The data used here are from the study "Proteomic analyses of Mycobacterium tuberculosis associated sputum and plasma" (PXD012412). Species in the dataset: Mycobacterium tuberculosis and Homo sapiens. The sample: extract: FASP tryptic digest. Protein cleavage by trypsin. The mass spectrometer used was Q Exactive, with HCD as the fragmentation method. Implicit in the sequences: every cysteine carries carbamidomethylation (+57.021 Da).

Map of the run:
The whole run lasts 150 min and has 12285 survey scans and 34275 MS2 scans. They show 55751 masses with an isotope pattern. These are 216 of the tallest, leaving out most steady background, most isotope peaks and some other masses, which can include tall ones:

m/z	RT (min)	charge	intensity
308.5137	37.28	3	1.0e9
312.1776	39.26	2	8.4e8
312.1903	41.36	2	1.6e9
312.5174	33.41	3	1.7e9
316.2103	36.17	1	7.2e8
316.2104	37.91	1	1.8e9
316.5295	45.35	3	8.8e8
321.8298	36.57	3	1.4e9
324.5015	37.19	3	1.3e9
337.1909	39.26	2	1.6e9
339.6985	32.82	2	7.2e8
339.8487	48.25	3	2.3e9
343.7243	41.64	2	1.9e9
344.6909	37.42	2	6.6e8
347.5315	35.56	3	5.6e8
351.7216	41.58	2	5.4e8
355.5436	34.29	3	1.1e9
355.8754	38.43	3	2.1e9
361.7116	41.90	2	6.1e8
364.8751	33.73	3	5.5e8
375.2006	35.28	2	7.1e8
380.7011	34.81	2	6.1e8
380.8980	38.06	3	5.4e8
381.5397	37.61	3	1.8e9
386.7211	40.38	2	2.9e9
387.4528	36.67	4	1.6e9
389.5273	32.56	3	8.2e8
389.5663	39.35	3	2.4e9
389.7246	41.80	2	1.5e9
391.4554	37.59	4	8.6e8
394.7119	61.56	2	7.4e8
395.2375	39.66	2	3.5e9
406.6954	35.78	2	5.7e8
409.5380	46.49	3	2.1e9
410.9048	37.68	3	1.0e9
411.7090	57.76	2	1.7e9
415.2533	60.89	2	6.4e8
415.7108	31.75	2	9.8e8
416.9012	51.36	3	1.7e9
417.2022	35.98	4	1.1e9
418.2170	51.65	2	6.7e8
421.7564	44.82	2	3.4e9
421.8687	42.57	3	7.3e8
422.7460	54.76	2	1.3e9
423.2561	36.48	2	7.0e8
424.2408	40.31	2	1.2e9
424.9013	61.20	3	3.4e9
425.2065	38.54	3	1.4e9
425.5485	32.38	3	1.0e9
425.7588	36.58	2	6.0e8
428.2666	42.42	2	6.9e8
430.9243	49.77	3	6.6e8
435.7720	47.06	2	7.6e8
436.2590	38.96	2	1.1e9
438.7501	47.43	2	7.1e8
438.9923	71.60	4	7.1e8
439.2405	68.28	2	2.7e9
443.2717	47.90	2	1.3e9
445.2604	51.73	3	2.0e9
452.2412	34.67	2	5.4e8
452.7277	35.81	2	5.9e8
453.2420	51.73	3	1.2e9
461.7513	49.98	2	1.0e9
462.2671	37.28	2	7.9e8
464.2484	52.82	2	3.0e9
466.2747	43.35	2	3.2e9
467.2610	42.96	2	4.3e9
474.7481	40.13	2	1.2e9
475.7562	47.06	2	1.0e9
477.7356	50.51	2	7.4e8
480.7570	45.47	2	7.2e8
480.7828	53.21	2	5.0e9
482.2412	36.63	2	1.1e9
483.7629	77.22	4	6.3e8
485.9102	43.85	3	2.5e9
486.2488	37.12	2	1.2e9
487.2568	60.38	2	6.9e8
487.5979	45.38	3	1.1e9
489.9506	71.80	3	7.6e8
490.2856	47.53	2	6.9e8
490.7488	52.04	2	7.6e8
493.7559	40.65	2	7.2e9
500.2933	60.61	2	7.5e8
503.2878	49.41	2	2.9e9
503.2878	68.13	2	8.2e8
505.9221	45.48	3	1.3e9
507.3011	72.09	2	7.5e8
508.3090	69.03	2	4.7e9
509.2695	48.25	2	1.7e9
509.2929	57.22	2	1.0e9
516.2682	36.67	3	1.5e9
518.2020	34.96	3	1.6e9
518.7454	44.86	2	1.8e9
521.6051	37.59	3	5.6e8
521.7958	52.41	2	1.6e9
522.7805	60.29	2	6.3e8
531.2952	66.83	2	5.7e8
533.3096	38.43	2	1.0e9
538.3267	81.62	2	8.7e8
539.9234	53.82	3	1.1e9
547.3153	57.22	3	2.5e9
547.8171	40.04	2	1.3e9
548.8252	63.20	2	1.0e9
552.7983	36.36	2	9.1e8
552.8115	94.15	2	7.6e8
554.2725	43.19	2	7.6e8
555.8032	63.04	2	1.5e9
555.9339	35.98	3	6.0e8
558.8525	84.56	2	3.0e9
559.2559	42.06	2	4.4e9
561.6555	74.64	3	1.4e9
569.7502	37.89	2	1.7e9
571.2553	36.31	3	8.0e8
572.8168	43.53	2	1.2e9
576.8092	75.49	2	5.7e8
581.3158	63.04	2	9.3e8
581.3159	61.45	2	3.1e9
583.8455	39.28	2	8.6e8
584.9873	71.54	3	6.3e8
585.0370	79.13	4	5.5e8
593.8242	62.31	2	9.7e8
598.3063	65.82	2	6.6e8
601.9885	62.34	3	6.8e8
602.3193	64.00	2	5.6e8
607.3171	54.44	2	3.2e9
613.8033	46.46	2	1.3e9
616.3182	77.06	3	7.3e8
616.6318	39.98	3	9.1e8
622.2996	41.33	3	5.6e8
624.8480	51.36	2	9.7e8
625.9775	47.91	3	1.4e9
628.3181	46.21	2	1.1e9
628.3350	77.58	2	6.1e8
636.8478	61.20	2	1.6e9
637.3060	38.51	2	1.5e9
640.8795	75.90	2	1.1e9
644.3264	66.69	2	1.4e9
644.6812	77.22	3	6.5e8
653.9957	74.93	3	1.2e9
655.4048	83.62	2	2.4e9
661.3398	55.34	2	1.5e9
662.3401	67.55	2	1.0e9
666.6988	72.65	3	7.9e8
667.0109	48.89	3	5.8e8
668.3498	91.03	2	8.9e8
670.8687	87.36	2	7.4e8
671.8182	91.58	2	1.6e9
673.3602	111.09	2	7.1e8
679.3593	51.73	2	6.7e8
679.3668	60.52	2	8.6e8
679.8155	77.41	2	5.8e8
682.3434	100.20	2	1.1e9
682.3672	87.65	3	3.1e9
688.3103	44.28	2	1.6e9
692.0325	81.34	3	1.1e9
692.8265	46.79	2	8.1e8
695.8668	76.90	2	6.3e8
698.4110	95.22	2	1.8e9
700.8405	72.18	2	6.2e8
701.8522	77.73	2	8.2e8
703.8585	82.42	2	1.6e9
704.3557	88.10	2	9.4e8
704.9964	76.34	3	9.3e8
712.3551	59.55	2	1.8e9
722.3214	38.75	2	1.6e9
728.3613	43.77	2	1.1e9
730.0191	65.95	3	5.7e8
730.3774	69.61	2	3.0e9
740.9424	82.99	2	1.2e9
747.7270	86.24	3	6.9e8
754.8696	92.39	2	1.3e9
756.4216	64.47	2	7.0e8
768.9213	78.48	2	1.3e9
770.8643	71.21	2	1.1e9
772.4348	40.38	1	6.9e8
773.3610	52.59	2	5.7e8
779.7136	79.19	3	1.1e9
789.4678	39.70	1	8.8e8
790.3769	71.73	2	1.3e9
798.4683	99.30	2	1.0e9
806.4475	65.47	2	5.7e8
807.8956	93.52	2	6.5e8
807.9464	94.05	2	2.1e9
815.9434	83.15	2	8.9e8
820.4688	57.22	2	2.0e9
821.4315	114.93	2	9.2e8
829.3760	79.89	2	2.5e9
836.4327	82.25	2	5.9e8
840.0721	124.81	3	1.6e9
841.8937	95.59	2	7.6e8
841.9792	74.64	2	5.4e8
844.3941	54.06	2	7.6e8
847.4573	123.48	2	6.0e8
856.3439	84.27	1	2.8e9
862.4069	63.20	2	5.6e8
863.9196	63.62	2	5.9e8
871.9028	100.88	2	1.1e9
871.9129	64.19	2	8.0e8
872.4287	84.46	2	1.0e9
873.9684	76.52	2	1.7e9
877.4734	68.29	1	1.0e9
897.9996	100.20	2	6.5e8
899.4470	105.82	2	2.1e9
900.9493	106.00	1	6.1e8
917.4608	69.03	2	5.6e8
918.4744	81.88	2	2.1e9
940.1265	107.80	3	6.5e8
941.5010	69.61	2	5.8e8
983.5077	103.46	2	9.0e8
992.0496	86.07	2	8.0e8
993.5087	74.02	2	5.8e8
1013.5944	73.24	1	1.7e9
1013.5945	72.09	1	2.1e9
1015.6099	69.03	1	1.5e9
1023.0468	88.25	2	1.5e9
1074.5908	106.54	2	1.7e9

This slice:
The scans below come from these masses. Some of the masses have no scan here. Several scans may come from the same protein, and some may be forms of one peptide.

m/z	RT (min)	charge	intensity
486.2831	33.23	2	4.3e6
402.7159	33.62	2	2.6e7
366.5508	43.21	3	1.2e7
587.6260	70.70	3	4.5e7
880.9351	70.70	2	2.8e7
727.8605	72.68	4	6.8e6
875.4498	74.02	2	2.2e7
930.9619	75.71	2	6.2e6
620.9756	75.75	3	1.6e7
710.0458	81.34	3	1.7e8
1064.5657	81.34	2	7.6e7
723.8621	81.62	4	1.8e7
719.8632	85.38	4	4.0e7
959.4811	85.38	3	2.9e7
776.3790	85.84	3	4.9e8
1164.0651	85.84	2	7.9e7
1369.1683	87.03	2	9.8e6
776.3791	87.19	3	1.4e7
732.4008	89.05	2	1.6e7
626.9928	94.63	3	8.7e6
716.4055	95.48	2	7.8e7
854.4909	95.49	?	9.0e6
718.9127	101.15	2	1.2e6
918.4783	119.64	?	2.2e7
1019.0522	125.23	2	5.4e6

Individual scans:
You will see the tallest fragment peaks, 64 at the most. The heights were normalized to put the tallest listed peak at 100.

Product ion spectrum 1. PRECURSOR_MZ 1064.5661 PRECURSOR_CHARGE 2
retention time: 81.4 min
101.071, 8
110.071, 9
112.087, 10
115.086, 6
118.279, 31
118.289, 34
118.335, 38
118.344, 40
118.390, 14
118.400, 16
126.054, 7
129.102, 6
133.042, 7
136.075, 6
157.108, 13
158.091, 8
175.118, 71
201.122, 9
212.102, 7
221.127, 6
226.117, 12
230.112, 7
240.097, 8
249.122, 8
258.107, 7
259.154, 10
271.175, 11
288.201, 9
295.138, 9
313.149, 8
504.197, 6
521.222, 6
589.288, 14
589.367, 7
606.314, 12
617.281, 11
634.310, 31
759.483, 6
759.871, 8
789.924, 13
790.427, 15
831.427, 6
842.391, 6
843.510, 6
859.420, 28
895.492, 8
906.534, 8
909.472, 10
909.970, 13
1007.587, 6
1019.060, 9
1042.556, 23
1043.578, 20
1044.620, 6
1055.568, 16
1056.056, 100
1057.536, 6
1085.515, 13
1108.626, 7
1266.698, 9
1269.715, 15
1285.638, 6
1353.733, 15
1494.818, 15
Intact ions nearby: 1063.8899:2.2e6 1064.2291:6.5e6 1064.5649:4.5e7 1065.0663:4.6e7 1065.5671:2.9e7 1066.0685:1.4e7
Best candidate: RFCGLPQPETVGQLGTVLR
How sure: 90%
Other candidates: none close
Protein: Myeloperoxidase (MPO, P05164)
Peak assignments: 175.118 y1, 288.201 y2, 1269.715 y12, 1494.818 y14, 521.222 b4, 634.310 b5, 859.420 b7, 1085.515 b9, 1285.638 b11, 157.108 y1-H2O, 158.091 y1-NH3, 271.175 y2-NH3, 504.197 b4-NH3, 617.281 b5-NH3, 842.391 b7-NH3, 606.314 a5, 831.427 a7, 1055.568 precursor-H2O 2+, 1056.056 precursor-NH3 2+, 101.071 imm. Q, 112.087 imm. R-NH3, 133.042 imm. C(cam)

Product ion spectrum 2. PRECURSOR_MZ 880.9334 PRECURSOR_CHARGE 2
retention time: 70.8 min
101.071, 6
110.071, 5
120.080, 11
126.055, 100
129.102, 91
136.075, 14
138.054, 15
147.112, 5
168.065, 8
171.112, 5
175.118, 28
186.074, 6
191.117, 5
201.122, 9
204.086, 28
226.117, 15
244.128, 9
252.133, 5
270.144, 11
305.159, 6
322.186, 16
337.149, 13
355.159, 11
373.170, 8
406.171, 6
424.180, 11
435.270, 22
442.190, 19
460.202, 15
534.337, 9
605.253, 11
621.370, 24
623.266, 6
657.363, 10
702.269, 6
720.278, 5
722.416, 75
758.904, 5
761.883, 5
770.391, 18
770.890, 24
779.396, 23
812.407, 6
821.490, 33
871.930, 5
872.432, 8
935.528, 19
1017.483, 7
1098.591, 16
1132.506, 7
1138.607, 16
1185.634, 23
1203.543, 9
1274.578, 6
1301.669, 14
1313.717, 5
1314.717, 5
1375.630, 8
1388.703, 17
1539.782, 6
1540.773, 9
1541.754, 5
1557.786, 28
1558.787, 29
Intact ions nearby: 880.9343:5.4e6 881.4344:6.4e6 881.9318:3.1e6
Best candidate: EDKSYN(+203.08)VTSVLFR
How sure: 90%
Other candidates: none close
Protein: Neutrophil gelatinase-associated lipocalin (LCN2, P80188)
Peak assignments: 175.118 y1, 322.186 y2, 435.270 y3, 534.337 y4, 621.370 y5, 722.416 y6, 821.490 y7, 1138.607 y8, 1301.669 y9, 1388.703 y10, 758.904 y11 2+, 373.170 b3, 460.202 b4, 623.266 b5, 305.159 y2-NH3, 355.159 b3-H2O, 442.190 b4-H2O, 605.253 b5-H2O, 871.930 precursor-H2O 2+, 120.080 imm. F, 136.075 imm. Y, 872.432 precursor-H2O 2+ iso1

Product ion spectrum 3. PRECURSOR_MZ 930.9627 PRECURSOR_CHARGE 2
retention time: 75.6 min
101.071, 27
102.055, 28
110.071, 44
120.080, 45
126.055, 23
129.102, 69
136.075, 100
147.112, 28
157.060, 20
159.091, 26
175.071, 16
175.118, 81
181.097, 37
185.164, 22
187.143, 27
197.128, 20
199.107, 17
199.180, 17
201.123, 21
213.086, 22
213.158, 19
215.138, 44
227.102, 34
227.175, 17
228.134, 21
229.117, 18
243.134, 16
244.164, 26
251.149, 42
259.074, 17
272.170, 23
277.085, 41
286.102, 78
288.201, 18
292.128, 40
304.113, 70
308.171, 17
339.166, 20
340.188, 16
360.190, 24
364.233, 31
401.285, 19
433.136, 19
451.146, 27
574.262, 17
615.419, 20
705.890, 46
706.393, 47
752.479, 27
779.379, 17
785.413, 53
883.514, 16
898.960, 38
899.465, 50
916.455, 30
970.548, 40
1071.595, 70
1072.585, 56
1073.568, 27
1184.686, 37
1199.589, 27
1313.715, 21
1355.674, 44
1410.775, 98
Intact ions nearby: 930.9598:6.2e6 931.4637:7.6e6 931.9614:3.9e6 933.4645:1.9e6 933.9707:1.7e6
Best candidate: SSEM(+15.99)PELTSMHTLLLR
How sure: 99%
Other candidates: none close
Protein: Myeloperoxidase (MPO, P05164)
Peak assignments: 175.118 y1, 288.201 y2, 401.285 y3, 615.419 y5, 752.479 y6, 883.514 y7, 970.548 y8, 1071.595 y9, 1184.686 y10, 1313.715 y11, 1410.775 y12, 705.890 y12 2+, 175.071 b2, 304.113 b3, 451.146 b4, 157.060 b2-H2O, 286.102 b3-H2O, 433.136 b4-H2O, 898.960 precursor-CH4SO 2+, 340.188 int PEL, 102.055 imm. E, 110.071 imm. H, 706.393 y12 2+ iso1, 899.465 precursor-CH4SO 2+ iso1

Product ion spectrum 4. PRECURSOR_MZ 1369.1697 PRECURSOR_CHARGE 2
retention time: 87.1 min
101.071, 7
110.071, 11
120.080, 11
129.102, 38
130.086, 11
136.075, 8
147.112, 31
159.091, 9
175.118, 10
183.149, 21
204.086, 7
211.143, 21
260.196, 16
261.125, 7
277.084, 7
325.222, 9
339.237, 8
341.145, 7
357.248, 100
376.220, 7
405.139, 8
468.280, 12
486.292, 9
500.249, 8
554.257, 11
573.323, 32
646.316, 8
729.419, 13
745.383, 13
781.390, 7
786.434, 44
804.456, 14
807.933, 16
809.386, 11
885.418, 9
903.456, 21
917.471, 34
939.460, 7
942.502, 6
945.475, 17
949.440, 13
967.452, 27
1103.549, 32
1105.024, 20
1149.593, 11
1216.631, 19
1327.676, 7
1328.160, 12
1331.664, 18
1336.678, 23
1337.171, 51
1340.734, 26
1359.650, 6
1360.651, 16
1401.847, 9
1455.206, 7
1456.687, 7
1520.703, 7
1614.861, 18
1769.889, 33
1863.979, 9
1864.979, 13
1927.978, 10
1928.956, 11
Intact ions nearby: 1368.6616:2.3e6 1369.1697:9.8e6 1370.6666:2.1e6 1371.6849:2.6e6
Best candidate: KLM(+15.99)EQYGTPNNIDIWMGGVSEPLK at M+1
How sure: 99%
Other candidates: none close
Protein: Myeloperoxidase (MPO, P05164)
Peak assignments: 147.112 y1, 260.196 y2, 357.248 y3, 486.292 y4, 573.323 y5, 729.419 y7, 786.434 y8, 917.471 y9, 1103.549 y10, 1216.631 y11, 1331.664 y12, 1769.889 y16, 1927.978 y18, 646.316 b5, 809.386 b6, 967.452 b8, 1520.703 b13, 129.102 y1-H2O, 130.086 y1-NH3, 339.237 y3-H2O, 468.280 y4-H2O, 325.222 b3-CH4SO, 500.249 b4-H2O, 745.383 b6-CH4SO, 903.456 b8-CH4SO, 949.440 b8-H2O, 781.390 a6, 939.460 a8, 1336.678 precursor-CH4SO 2+, 1359.650 precursor-H2O 2+, 183.149 int PL-CO, 211.143 int PL, 261.125 int LM(+15.99), 277.084 int M(+15.99)E, 405.139 int M(+15.99)EQ, 554.257 int PNNID, 101.071 imm. Q, 136.075 imm. Y, 159.091 imm. W, 1337.171 precursor-CH4SO 2+ iso1

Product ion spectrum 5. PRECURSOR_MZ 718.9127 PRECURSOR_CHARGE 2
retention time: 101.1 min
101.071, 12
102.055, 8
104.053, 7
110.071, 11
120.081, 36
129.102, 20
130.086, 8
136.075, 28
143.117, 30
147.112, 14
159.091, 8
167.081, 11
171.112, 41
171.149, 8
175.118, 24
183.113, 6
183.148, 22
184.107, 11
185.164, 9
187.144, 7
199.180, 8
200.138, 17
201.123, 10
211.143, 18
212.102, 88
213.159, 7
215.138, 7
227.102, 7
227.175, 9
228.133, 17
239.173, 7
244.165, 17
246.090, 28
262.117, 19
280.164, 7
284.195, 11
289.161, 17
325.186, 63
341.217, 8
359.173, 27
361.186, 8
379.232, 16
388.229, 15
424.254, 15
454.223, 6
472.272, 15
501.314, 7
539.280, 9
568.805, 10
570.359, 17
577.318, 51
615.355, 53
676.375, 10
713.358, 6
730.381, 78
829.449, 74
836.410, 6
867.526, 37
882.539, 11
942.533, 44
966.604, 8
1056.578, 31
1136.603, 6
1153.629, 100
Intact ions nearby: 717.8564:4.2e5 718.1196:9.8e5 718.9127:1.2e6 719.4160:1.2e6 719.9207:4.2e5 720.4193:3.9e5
Best candidate: GLLPNLVDNLVNR
How sure: 99%
Other candidates: none close
Protein: BPI fold-containing family B member 4 (BPIFB4, P59827)
Peak assignments: 175.118 y1, 289.161 y2, 388.229 y3, 501.314 y4, 615.355 y5, 730.381 y6, 829.449 y7, 942.533 y8, 1056.578 y9, 1153.629 y10, 577.318 y10 2+, 171.112 b2, 284.195 b3, 713.358 y6-NH3, 1136.603 y10-NH3, 568.805 y10-NH3 2+, 143.117 a2, 183.148 int LP-CO, 184.107 int PN-CO, 185.164 int LV-CO, 199.180 int LL-CO, 200.138 int NL-CO, 211.143 int LP, 212.102 int PN, 213.159 int LV, 227.175 int LL, 228.133 int NL, 325.186 int LPN, 424.254 int PNLV, 539.280 int PNLVD

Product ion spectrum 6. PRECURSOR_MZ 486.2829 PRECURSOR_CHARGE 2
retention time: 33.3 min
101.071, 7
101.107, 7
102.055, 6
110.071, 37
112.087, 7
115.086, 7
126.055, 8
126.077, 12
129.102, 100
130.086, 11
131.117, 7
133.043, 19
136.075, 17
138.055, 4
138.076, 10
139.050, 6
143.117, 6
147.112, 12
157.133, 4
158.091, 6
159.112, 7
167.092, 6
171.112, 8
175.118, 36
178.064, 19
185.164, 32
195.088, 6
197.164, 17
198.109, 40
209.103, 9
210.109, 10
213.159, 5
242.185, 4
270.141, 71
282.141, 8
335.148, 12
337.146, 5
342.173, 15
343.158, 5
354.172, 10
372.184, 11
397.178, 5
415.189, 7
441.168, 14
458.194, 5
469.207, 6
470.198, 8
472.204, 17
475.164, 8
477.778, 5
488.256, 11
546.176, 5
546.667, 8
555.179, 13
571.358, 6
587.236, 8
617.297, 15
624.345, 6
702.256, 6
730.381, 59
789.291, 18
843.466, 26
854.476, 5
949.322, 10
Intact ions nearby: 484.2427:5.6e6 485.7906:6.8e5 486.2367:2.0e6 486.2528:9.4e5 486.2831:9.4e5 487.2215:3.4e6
Best candidate: KILENAQR
How sure: 99%
Other candidates: none close
Protein: Signal transducer and activator of transcription 1-alpha/beta (STAT1, P42224)
Peak assignments: 175.118 y1, 488.256 y4, 617.297 y5, 730.381 y6, 843.466 y7, 242.185 b2, 158.091 y1-NH3, 101.107 a1, 101.071 imm. Q, 102.055 imm. E, 112.087 imm. R-NH3

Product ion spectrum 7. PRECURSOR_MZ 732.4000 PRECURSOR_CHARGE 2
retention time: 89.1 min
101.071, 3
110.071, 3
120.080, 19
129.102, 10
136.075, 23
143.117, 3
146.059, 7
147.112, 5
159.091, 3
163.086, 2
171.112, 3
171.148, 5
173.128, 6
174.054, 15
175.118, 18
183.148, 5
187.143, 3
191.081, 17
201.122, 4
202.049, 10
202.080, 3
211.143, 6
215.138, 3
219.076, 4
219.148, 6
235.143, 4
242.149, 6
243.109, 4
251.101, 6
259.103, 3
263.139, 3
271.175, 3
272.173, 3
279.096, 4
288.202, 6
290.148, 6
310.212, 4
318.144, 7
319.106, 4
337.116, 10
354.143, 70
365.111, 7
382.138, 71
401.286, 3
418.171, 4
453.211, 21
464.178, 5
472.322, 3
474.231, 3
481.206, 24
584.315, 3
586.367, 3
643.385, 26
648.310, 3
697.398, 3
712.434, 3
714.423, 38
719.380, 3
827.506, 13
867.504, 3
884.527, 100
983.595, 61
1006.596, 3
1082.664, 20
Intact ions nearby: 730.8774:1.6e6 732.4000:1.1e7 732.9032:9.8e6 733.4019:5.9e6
Best candidate: W(+31.99)YVVGLAGNAILR
How sure: 90%
Other candidates: none close
Protein: Neutrophil gelatinase-associated lipocalin (LCN2, P80188)
Peak assignments: 175.118 y1, 288.202 y2, 401.286 y3, 472.322 y4, 586.367 y5, 643.385 y6, 714.423 y7, 827.506 y8, 884.527 y9, 983.595 y10, 1082.664 y11, 382.138 b2, 481.206 b3, 271.175 y2-NH3, 697.398 y7-NH3, 867.504 y9-NH3, 191.081 a1, 354.143 a2, 453.211 a3, 143.117 int GL-CO, 171.112 int GL, 235.143 int YV-CO, 242.149 int GLA, 243.109 int AGN, 263.139 int YV, 136.075 imm. Y, 159.091 imm. W

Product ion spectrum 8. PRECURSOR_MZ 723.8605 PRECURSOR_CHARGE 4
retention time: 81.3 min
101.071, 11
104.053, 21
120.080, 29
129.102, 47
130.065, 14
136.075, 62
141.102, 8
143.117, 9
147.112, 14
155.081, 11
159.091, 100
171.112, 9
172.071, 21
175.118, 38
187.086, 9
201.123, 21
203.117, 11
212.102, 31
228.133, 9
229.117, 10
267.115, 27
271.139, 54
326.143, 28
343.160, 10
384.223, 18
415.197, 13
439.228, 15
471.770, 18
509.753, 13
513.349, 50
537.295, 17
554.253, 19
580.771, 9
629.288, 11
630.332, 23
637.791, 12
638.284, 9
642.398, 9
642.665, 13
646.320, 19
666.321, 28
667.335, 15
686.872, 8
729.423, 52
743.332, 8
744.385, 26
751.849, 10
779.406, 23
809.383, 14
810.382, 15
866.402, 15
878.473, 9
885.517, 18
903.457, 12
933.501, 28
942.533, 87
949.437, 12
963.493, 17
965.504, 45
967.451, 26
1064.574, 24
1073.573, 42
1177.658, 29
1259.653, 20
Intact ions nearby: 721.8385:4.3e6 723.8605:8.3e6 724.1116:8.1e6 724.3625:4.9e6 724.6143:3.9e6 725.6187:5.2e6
Best candidate: KLM(+15.99)EQYGTPNNIDIWMGGVSEPLKR
How sure: 99%
Other candidates: none close
Protein: Myeloperoxidase (MPO, P05164)
Peak assignments: 175.118 y1, 513.349 y4, 729.423 y6, 885.517 y8, 942.533 y9, 471.770 y9 2+, 1073.573 y10, 537.295 y10 2+, 1259.653 y11, 630.332 y11 2+, 686.872 y12 2+, 744.385 y13 2+, 963.493 y17 2+, 642.665 y17 3+, 646.320 b5, 809.383 b6, 866.402 b7, 967.451 b8, 629.288 b5-NH3, 903.457 b8-CH4SO, 949.437 b8-H2O, 580.771 b10-H2O 2+, 637.791 b11-H2O 2+, 638.284 b11-NH3 2+, 751.849 b13-H2O 2+, 201.123 int ID-CO, 212.102 int PN, 228.133 int NI, 229.117 int ID, 326.143 int PNN, 343.160 int NID, 415.197 int DIW, 439.228 int PNNI, 554.253 int PNNID, 667.335 int PNNIDI, 101.071 imm. Q, 104.053 imm. M, 136.075 imm. Y, 159.091 imm. W, 810.382 b6 iso1

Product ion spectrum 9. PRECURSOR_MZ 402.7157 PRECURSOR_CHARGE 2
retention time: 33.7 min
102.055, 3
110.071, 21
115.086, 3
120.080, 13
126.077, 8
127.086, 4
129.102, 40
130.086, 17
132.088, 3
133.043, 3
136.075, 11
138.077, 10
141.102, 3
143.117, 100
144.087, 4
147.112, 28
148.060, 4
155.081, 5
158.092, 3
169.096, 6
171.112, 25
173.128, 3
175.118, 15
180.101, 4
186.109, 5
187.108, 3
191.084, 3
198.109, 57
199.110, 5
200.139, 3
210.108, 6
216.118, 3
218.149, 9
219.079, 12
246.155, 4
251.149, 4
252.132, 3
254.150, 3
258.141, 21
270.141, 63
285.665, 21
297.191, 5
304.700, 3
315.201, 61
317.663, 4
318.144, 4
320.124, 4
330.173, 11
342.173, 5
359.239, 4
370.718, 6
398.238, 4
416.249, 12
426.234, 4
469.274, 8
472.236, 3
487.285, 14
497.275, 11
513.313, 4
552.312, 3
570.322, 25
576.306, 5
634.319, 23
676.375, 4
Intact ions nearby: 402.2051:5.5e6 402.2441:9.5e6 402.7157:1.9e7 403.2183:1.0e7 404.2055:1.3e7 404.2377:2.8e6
Best candidate: GLM(+15.99)ATPAK
How sure: 99%
Other candidates: none close
Protein: Myeloperoxidase (MPO, P05164) (or a close relative)
Peak assignments: 147.112 y1, 218.149 y2, 315.201 y3, 416.249 y4, 487.285 y5, 634.319 y6, 317.663 y6 2+, 171.112 b2, 318.144 b3, 129.102 y1-H2O, 130.086 y1-NH3, 200.139 y2-H2O, 297.191 y3-H2O, 398.238 y4-H2O, 469.274 y5-H2O, 570.322 y6-CH4SO, 285.665 y6-CH4SO 2+, 254.150 b3-CH4SO, 426.234 b5-CH4SO, 143.117 a2, 370.718 precursor-CH4SO 2+, 252.132 int ATP-H2O, 270.141 int ATP, 320.124 int M(+15.99)AT

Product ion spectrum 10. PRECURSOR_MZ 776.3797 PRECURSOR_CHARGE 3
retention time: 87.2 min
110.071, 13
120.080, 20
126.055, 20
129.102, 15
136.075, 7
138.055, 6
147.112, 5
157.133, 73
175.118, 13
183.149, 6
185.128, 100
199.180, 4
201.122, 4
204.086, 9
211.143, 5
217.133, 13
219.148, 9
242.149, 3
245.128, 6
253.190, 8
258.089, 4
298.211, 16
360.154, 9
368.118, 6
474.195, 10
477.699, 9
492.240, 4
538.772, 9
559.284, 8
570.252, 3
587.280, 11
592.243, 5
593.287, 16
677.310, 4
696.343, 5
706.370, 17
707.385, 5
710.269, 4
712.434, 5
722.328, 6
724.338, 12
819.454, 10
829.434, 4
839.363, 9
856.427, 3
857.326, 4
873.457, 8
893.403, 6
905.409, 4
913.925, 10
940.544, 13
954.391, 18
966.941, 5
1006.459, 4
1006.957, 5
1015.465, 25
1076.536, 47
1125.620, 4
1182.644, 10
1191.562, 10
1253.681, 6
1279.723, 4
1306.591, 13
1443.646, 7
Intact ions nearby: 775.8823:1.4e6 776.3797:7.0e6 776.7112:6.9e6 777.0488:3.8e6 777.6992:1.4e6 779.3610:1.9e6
Best candidate: ALLPFDNLHDDPCLLTN(+203.08)R
How sure: 90%
Other candidates: none close
Protein: Myeloperoxidase (MPO, P05164) (or a close relative)
Peak assignments: 175.118 y1, 492.240 y2, 593.287 y3, 706.370 y4, 819.454 y5, 1076.536 y7, 538.772 y7 2+, 1191.562 y8, 1306.591 y9, 1443.646 y10, 722.328 y10 2+, 893.403 y13 2+, 966.941 y14 2+, 1015.465 y15 2+, 677.310 y15 3+, 185.128 b2, 298.211 b3, 587.280 y8-H2O 2+, 1006.459 y15-H2O 2+, 1006.957 y15-NH3 2+, 157.133 a2, 183.149 int LP-CO, 211.143 int LP, 217.133 int PF-CO, 245.128 int PF, 258.089 int PC, 360.154 int PFD, 368.118 int HDD, 474.195 int PFDN, 724.338 int PFDNLH, 110.071 imm. H, 120.080 imm. F

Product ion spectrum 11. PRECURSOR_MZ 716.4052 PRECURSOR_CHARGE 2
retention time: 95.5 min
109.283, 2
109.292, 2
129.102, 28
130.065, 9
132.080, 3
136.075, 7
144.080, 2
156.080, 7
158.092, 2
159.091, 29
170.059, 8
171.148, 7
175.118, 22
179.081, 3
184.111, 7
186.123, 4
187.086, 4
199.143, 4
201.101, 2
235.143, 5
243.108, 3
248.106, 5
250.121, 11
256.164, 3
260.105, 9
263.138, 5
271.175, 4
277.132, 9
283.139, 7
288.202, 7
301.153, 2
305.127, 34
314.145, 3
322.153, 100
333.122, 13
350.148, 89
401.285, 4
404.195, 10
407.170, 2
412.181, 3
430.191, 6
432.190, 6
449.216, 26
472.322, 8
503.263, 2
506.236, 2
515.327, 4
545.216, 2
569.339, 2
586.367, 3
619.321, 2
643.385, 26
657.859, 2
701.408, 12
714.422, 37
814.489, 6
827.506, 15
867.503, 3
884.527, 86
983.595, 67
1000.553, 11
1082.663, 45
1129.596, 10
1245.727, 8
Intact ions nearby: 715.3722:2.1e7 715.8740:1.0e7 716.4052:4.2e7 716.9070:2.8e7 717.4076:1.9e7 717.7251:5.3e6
Against scan 7, the neutral mass is about 31.99 Da lighter. Recurring here: that scan's y4, y5, y6, y7, y8, y9, y10 and y11. Shifted by that mass: scan 7's b2 to 350.148, b3 to 449.216.
Best candidate: WYVVGLAGNAILR
How sure: 99%
Other candidates: none close
Protein: Neutrophil gelatinase-associated lipocalin (LCN2, P80188)
Peak assignments: 175.118 y1, 288.202 y2, 401.285 y3, 472.322 y4, 586.367 y5, 643.385 y6, 714.422 y7, 827.506 y8, 884.527 y9, 983.595 y10, 1082.663 y11, 1245.727 y12, 350.148 b2, 449.216 b3, 158.092 y1-NH3, 271.175 y2-NH3, 569.339 y5-NH3, 867.503 y9-NH3, 322.153 a2, 171.148 int VV-CO, 199.143 int VV, 235.143 int YV-CO, 243.108 int AGN, 256.164 int VVG, 263.138 int YV, 314.145 int AGNA, 136.075 imm. Y, 159.091 imm. W

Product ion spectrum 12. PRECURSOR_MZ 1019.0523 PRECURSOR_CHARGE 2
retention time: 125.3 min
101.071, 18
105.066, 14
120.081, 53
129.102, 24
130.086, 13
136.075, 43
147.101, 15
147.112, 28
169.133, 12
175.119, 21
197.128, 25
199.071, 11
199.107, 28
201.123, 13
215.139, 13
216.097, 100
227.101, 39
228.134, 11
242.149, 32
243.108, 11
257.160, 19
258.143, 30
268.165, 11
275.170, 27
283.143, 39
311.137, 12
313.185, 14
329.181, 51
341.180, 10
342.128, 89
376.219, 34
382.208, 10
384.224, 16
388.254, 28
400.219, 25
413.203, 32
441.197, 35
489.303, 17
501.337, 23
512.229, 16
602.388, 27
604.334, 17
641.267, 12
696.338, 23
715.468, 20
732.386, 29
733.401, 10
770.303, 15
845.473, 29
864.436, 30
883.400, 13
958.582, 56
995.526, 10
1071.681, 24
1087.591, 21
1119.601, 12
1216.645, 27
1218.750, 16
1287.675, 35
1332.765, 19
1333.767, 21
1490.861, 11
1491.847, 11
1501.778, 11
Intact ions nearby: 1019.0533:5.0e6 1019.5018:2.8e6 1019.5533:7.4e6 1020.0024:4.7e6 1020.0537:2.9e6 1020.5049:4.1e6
Best candidate: SQLAM(+15.99)SANFLGSVLTLLQK
How sure: 99%
Other candidates: none close
Protein: BPI fold-containing family B member 4 (BPIFB4, P59827)
Peak assignments: 147.112 y1, 275.170 y2, 388.254 y3, 501.337 y4, 602.388 y5, 715.468 y6, 958.582 y9, 1071.681 y10, 1218.750 y11, 1490.861 y14, 216.097 b2, 329.181 b3, 400.219 b4, 129.102 y1-H2O, 130.086 y1-NH3, 257.160 y2-H2O, 258.143 y2-NH3, 199.071 b2-NH3, 382.208 b4-H2O, 313.185 int QLA, 101.071 imm. Q, 120.081 imm. F

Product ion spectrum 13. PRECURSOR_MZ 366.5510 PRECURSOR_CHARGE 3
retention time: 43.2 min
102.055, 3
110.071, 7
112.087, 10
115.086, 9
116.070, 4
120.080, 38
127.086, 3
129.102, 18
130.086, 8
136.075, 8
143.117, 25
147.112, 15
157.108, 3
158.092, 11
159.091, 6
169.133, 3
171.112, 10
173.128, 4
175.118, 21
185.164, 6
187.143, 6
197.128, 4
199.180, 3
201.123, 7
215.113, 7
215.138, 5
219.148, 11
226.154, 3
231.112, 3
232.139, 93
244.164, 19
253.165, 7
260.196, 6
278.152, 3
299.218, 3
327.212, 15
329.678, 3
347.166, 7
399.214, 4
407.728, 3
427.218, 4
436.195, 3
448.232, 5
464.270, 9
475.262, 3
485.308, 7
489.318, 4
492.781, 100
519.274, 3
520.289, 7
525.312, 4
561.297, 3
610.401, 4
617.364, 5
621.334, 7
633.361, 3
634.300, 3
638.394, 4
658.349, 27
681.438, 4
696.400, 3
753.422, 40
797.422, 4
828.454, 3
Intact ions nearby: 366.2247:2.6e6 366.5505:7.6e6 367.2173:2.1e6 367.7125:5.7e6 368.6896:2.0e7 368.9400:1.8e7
Best candidate: unidentified

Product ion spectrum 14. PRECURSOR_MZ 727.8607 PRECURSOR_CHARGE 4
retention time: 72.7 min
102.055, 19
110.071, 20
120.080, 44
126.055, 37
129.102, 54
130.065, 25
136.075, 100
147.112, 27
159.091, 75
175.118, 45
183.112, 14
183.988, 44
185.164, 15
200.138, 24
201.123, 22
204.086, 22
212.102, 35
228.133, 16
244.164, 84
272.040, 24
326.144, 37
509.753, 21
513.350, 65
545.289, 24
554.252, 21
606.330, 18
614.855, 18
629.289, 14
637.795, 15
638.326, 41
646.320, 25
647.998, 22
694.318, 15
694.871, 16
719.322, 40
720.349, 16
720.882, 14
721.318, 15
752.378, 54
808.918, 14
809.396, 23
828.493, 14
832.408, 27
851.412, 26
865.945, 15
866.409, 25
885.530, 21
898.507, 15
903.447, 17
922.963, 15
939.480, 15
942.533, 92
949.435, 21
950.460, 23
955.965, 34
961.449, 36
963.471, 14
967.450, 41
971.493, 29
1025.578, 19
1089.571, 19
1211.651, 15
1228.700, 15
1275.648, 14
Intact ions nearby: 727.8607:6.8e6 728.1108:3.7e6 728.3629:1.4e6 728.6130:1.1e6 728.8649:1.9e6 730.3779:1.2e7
Compared with scan 8, the neutral mass is about 16.00 Da heavier. The peaks in common include scan 8's b5, b7, b8, y1, y4 and y9. Shifted by that mass, divided by the ion's charge: scan 8's y10 to 1089.571, y10 2+ to 545.289, y11 to 1275.648, y11 2+ to 638.326, y12 2+ to 694.871.
Best candidate: KLM(+15.99)EQYGTPNNIDIWM(+15.99)GGVSEPLKR
How sure: 99%
Other candidates: none close
Protein: Myeloperoxidase (MPO, P05164)
Peak assignments: 175.118 y1, 513.350 y4, 828.493 y7, 942.533 y9, 1089.571 y10, 545.289 y10 2+, 1275.648 y11, 638.326 y11 2+, 694.871 y12 2+, 752.378 y13 2+, 808.918 y14 2+, 865.945 y15 2+, 922.963 y16 2+, 971.493 y17 2+, 647.998 y17 3+, 646.320 b5, 866.409 b7, 967.450 b8, 200.138 y3-NH3 2+, 1211.651 y11-CH4SO, 606.330 y11-CH4SO 2+, 629.289 b5-NH3, 949.435 b8-H2O, 637.795 b11-H2O 2+, 212.102 int PN, 228.133 int NI, 326.144 int PNN, 554.252 int PNNID, 102.055 imm. E, 136.075 imm. Y, 159.091 imm. W

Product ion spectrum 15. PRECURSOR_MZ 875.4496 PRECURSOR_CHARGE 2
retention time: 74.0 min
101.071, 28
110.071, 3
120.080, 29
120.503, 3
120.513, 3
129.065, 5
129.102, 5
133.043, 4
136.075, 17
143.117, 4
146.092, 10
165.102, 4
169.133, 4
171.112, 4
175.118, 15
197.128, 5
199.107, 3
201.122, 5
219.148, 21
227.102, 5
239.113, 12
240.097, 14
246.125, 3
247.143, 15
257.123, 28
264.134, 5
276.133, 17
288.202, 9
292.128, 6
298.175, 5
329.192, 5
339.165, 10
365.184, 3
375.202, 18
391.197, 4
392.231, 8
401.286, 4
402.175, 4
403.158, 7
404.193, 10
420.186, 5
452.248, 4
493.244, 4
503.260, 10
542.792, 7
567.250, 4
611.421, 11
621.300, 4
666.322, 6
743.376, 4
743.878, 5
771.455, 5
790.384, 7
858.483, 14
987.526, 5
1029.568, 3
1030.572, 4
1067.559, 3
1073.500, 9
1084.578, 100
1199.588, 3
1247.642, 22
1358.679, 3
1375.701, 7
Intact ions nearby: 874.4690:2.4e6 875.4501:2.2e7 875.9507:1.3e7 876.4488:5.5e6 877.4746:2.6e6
Best candidate: VFQQYPESCPLIIR
How sure: 99%
Other candidates: none close
Protein: BPI fold-containing family B member 4 (BPIFB4, P59827)
Peak assignments: 175.118 y1, 288.202 y2, 401.286 y3, 611.421 y5, 771.455 y6, 858.483 y7, 987.526 y8, 1084.578 y9, 542.792 y9 2+, 1247.642 y10, 1375.701 y11, 247.143 b2, 375.202 b3, 503.260 b4, 666.322 b5, 1067.559 y9-NH3, 1358.679 y11-NH3, 743.376 y12-H2O 2+, 219.148 a2, 199.107 int PE-CO, 227.102 int PE, 257.123 int QQ, 264.134 int QY-CO, 276.133 int FQ, 292.128 int QY, 404.193 int FQQ, 420.186 int QQY, 567.250 int FQQY, 101.071 imm. Q, 120.080 imm. F, 133.043 imm. C(cam), 136.075 imm. Y, 743.878 y12-H2O 2+ iso1

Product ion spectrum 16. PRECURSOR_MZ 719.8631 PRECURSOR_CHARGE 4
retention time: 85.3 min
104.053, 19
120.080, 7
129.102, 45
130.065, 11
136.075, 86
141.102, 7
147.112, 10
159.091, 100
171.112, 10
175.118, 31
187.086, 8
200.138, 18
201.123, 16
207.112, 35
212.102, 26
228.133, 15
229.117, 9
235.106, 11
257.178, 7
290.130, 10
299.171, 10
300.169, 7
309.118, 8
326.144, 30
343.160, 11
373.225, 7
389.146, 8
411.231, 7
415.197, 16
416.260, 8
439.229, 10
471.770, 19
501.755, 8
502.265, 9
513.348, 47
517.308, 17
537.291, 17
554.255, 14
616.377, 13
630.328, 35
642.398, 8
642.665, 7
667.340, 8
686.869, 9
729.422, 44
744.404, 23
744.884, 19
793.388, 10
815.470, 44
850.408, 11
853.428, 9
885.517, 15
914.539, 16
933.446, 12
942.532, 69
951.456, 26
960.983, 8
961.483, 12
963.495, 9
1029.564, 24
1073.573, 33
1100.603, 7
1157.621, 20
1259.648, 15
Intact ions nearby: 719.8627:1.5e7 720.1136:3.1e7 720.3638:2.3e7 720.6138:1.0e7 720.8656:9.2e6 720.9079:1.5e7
Relative to scan 8, the neutral mass is about 15.99 Da lighter. Recurring here: that scan's y9, y9 2+, y10, y10 2+, y11, y12 2+, y17 2+ and y17 3+. Moved by the same mass: scan 8's b5 to 630.328, b6 to 793.388, b7 to 850.408, b8 to 951.456.
Best candidate: KLMEQYGTPNNIDIWMGGVSEPLKR
How sure: 99%
Other candidates: none close
Protein: Myeloperoxidase (MPO, P05164)
Peak assignments: 175.118 y1, 513.348 y4, 257.178 y4 2+, 729.422 y6, 885.517 y8, 942.532 y9, 471.770 y9 2+, 1073.573 y10, 537.291 y10 2+, 1259.648 y11, 686.869 y12 2+, 963.495 y17 2+, 642.665 y17 3+, 373.225 b3, 502.265 b4, 630.328 b5, 793.388 b6, 850.408 b7, 951.456 b8, 200.138 y3-NH3 2+, 933.446 b8-H2O, 201.123 int ID-CO, 212.102 int PN, 228.133 int NI, 229.117 int ID, 300.169 int IW, 326.144 int PNN, 343.160 int NID, 389.146 int MEQ, 415.197 int DIW, 439.229 int PNNI, 554.255 int PNNID, 667.340 int PNNIDI, 104.053 imm. M, 136.075 imm. Y, 159.091 imm. W

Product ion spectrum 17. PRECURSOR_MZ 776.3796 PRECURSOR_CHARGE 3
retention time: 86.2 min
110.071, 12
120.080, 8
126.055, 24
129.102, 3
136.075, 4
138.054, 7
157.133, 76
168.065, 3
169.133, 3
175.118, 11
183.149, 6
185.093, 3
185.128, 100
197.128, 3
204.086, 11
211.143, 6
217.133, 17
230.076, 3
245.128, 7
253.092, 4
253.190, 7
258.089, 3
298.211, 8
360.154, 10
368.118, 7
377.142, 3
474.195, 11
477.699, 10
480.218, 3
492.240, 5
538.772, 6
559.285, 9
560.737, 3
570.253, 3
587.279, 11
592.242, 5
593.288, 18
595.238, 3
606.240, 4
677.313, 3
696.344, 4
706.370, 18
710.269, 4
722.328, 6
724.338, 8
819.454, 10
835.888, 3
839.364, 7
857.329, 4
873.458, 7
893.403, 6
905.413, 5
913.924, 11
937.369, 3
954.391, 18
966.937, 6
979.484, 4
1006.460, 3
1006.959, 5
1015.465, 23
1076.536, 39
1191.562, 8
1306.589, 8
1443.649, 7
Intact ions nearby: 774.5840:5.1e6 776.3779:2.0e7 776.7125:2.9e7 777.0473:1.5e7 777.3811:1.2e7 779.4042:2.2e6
The same precursor as scan 10. Shared peaks include scan 10's y8, y9, y10, y10 2+, y13 2+, y14 2+, y15 2+ and y15 3+.
Best candidate: ALLPFDNLHDDPCLLTN(+203.08)R
How sure: 90%
Other candidates: none close
Protein: Myeloperoxidase (MPO, P05164) (or a close relative)
Peak assignments: 175.118 y1, 492.240 y2, 593.288 y3, 706.370 y4, 819.454 y5, 979.484 y6, 1076.536 y7, 538.772 y7 2+, 1191.562 y8, 1306.589 y9, 1443.649 y10, 722.328 y10 2+, 835.888 y12 2+, 893.403 y13 2+, 966.937 y14 2+, 1015.465 y15 2+, 677.313 y15 3+, 185.128 b2, 298.211 b3, 587.279 y8-H2O 2+, 1006.460 y15-H2O 2+, 1006.959 y15-NH3 2+, 157.133 a2, 183.149 int LP-CO, 211.143 int LP, 217.133 int PF-CO, 230.076 int DN, 245.128 int PF, 253.092 int HD, 258.089 int PC, 360.154 int PFD, 368.118 int HDD, 377.142 int FDN, 474.195 int PFDN, 480.218 int DNLH, 724.338 int PFDNLH, 110.071 imm. H, 120.080 imm. F

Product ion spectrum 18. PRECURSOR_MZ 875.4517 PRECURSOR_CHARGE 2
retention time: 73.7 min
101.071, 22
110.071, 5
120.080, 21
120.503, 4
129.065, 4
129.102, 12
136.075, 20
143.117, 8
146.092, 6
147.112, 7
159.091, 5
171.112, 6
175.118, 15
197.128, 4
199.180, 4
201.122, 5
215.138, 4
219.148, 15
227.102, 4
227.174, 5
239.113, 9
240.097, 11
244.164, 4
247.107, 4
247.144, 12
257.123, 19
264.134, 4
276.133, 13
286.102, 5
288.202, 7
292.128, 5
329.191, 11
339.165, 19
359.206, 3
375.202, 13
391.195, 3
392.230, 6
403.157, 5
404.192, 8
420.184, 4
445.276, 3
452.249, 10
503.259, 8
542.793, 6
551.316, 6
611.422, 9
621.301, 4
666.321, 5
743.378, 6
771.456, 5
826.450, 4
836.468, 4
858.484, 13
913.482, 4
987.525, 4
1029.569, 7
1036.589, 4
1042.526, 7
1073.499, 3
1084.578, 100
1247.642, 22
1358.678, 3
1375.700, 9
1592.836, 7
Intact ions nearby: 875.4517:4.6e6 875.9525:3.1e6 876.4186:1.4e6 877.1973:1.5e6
The same precursor as scan 15 and at about the same time. Shared peaks include scan 15's y5, y6, y7, y8, y9, y9 2+, y10 and y11.
Best candidate: VFQQYPESCPLIIR
How sure: 99%
Other candidates: none close
Protein: BPI fold-containing family B member 4 (BPIFB4, P59827)
Peak assignments: 175.118 y1, 288.202 y2, 611.422 y5, 771.456 y6, 858.484 y7, 987.525 y8, 1084.578 y9, 542.793 y9 2+, 1247.642 y10, 1375.700 y11, 247.144 b2, 375.202 b3, 503.259 b4, 666.321 b5, 1358.678 y11-NH3, 743.378 y12-H2O 2+, 219.148 a2, 199.180 int LI-CO, 227.102 int PE, 227.174 int LI, 257.123 int QQ, 264.134 int QY-CO, 276.133 int FQ, 292.128 int QY, 404.192 int FQQ, 420.184 int QQY, 101.071 imm. Q, 120.080 imm. F, 136.075 imm. Y

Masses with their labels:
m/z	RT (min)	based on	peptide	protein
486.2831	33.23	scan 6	KILENAQR	STAT1
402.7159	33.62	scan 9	GLM(+15.99)ATPAK	MPO (or a close relative)
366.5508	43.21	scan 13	unknown	-
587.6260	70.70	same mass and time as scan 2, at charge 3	EDKSYN(+203.08)VTSVLFR	LCN2
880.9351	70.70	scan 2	EDKSYN(+203.08)VTSVLFR	LCN2
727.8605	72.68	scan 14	KLM(+15.99)EQYGTPNNIDIWM(+15.99)GGVSEPLKR	MPO
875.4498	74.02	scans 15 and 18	VFQQYPESCPLIIR	BPIFB4
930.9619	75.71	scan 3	SSEM(+15.99)PELTSMHTLLLR	MPO
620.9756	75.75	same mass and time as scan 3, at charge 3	SSEM(+15.99)PELTSMHTLLLR	MPO
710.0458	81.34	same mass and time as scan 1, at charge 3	RFCGLPQPETVGQLGTVLR	MPO
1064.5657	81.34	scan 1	RFCGLPQPETVGQLGTVLR	MPO
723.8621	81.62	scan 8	KLM(+15.99)EQYGTPNNIDIWMGGVSEPLKR	MPO
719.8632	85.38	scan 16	KLMEQYGTPNNIDIWMGGVSEPLKR	MPO
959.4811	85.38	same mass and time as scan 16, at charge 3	KLMEQYGTPNNIDIWMGGVSEPLKR	MPO
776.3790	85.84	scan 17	ALLPFDNLHDDPCLLTN(+203.08)R	MPO (or a close relative)
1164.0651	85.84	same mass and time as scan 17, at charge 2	ALLPFDNLHDDPCLLTN(+203.08)R	MPO (or a close relative)
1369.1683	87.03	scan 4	KLM(+15.99)EQYGTPNNIDIWMGGVSEPLK at M+1	MPO
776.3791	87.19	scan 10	ALLPFDNLHDDPCLLTN(+203.08)R	MPO (or a close relative)
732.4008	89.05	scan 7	W(+31.99)YVVGLAGNAILR	LCN2
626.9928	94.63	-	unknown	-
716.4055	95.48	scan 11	WYVVGLAGNAILR	LCN2
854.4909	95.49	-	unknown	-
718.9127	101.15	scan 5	GLLPNLVDNLVNR	BPIFB4
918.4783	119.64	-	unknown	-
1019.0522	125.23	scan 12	SQLAM(+15.99)SANFLGSVLTLLQK	BPIFB4

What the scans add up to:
- Scans 1, 3, 4, 8, 9, 10, 14, 16 and 17: 6 peptides of Myeloperoxidase (MPO, P05164). These scans cover residues 375-392, 406-421, 549-556, 604-622 and 629-653 of its 745 residues. 2 of the peptides could also come from a close relative.
- Scans 2, 7 and 11: 2 peptides of Neutrophil gelatinase-associated lipocalin (LCN2, P80188). These scans cover residues 51-63 and 80-92 of its 198 residues.
- Scans 5, 12, 15 and 18: 3 peptides of BPI fold-containing family B member 4 (BPIFB4, P59827). These scans cover residues 309-321, 418-436 and 467-480 of its 614 residues.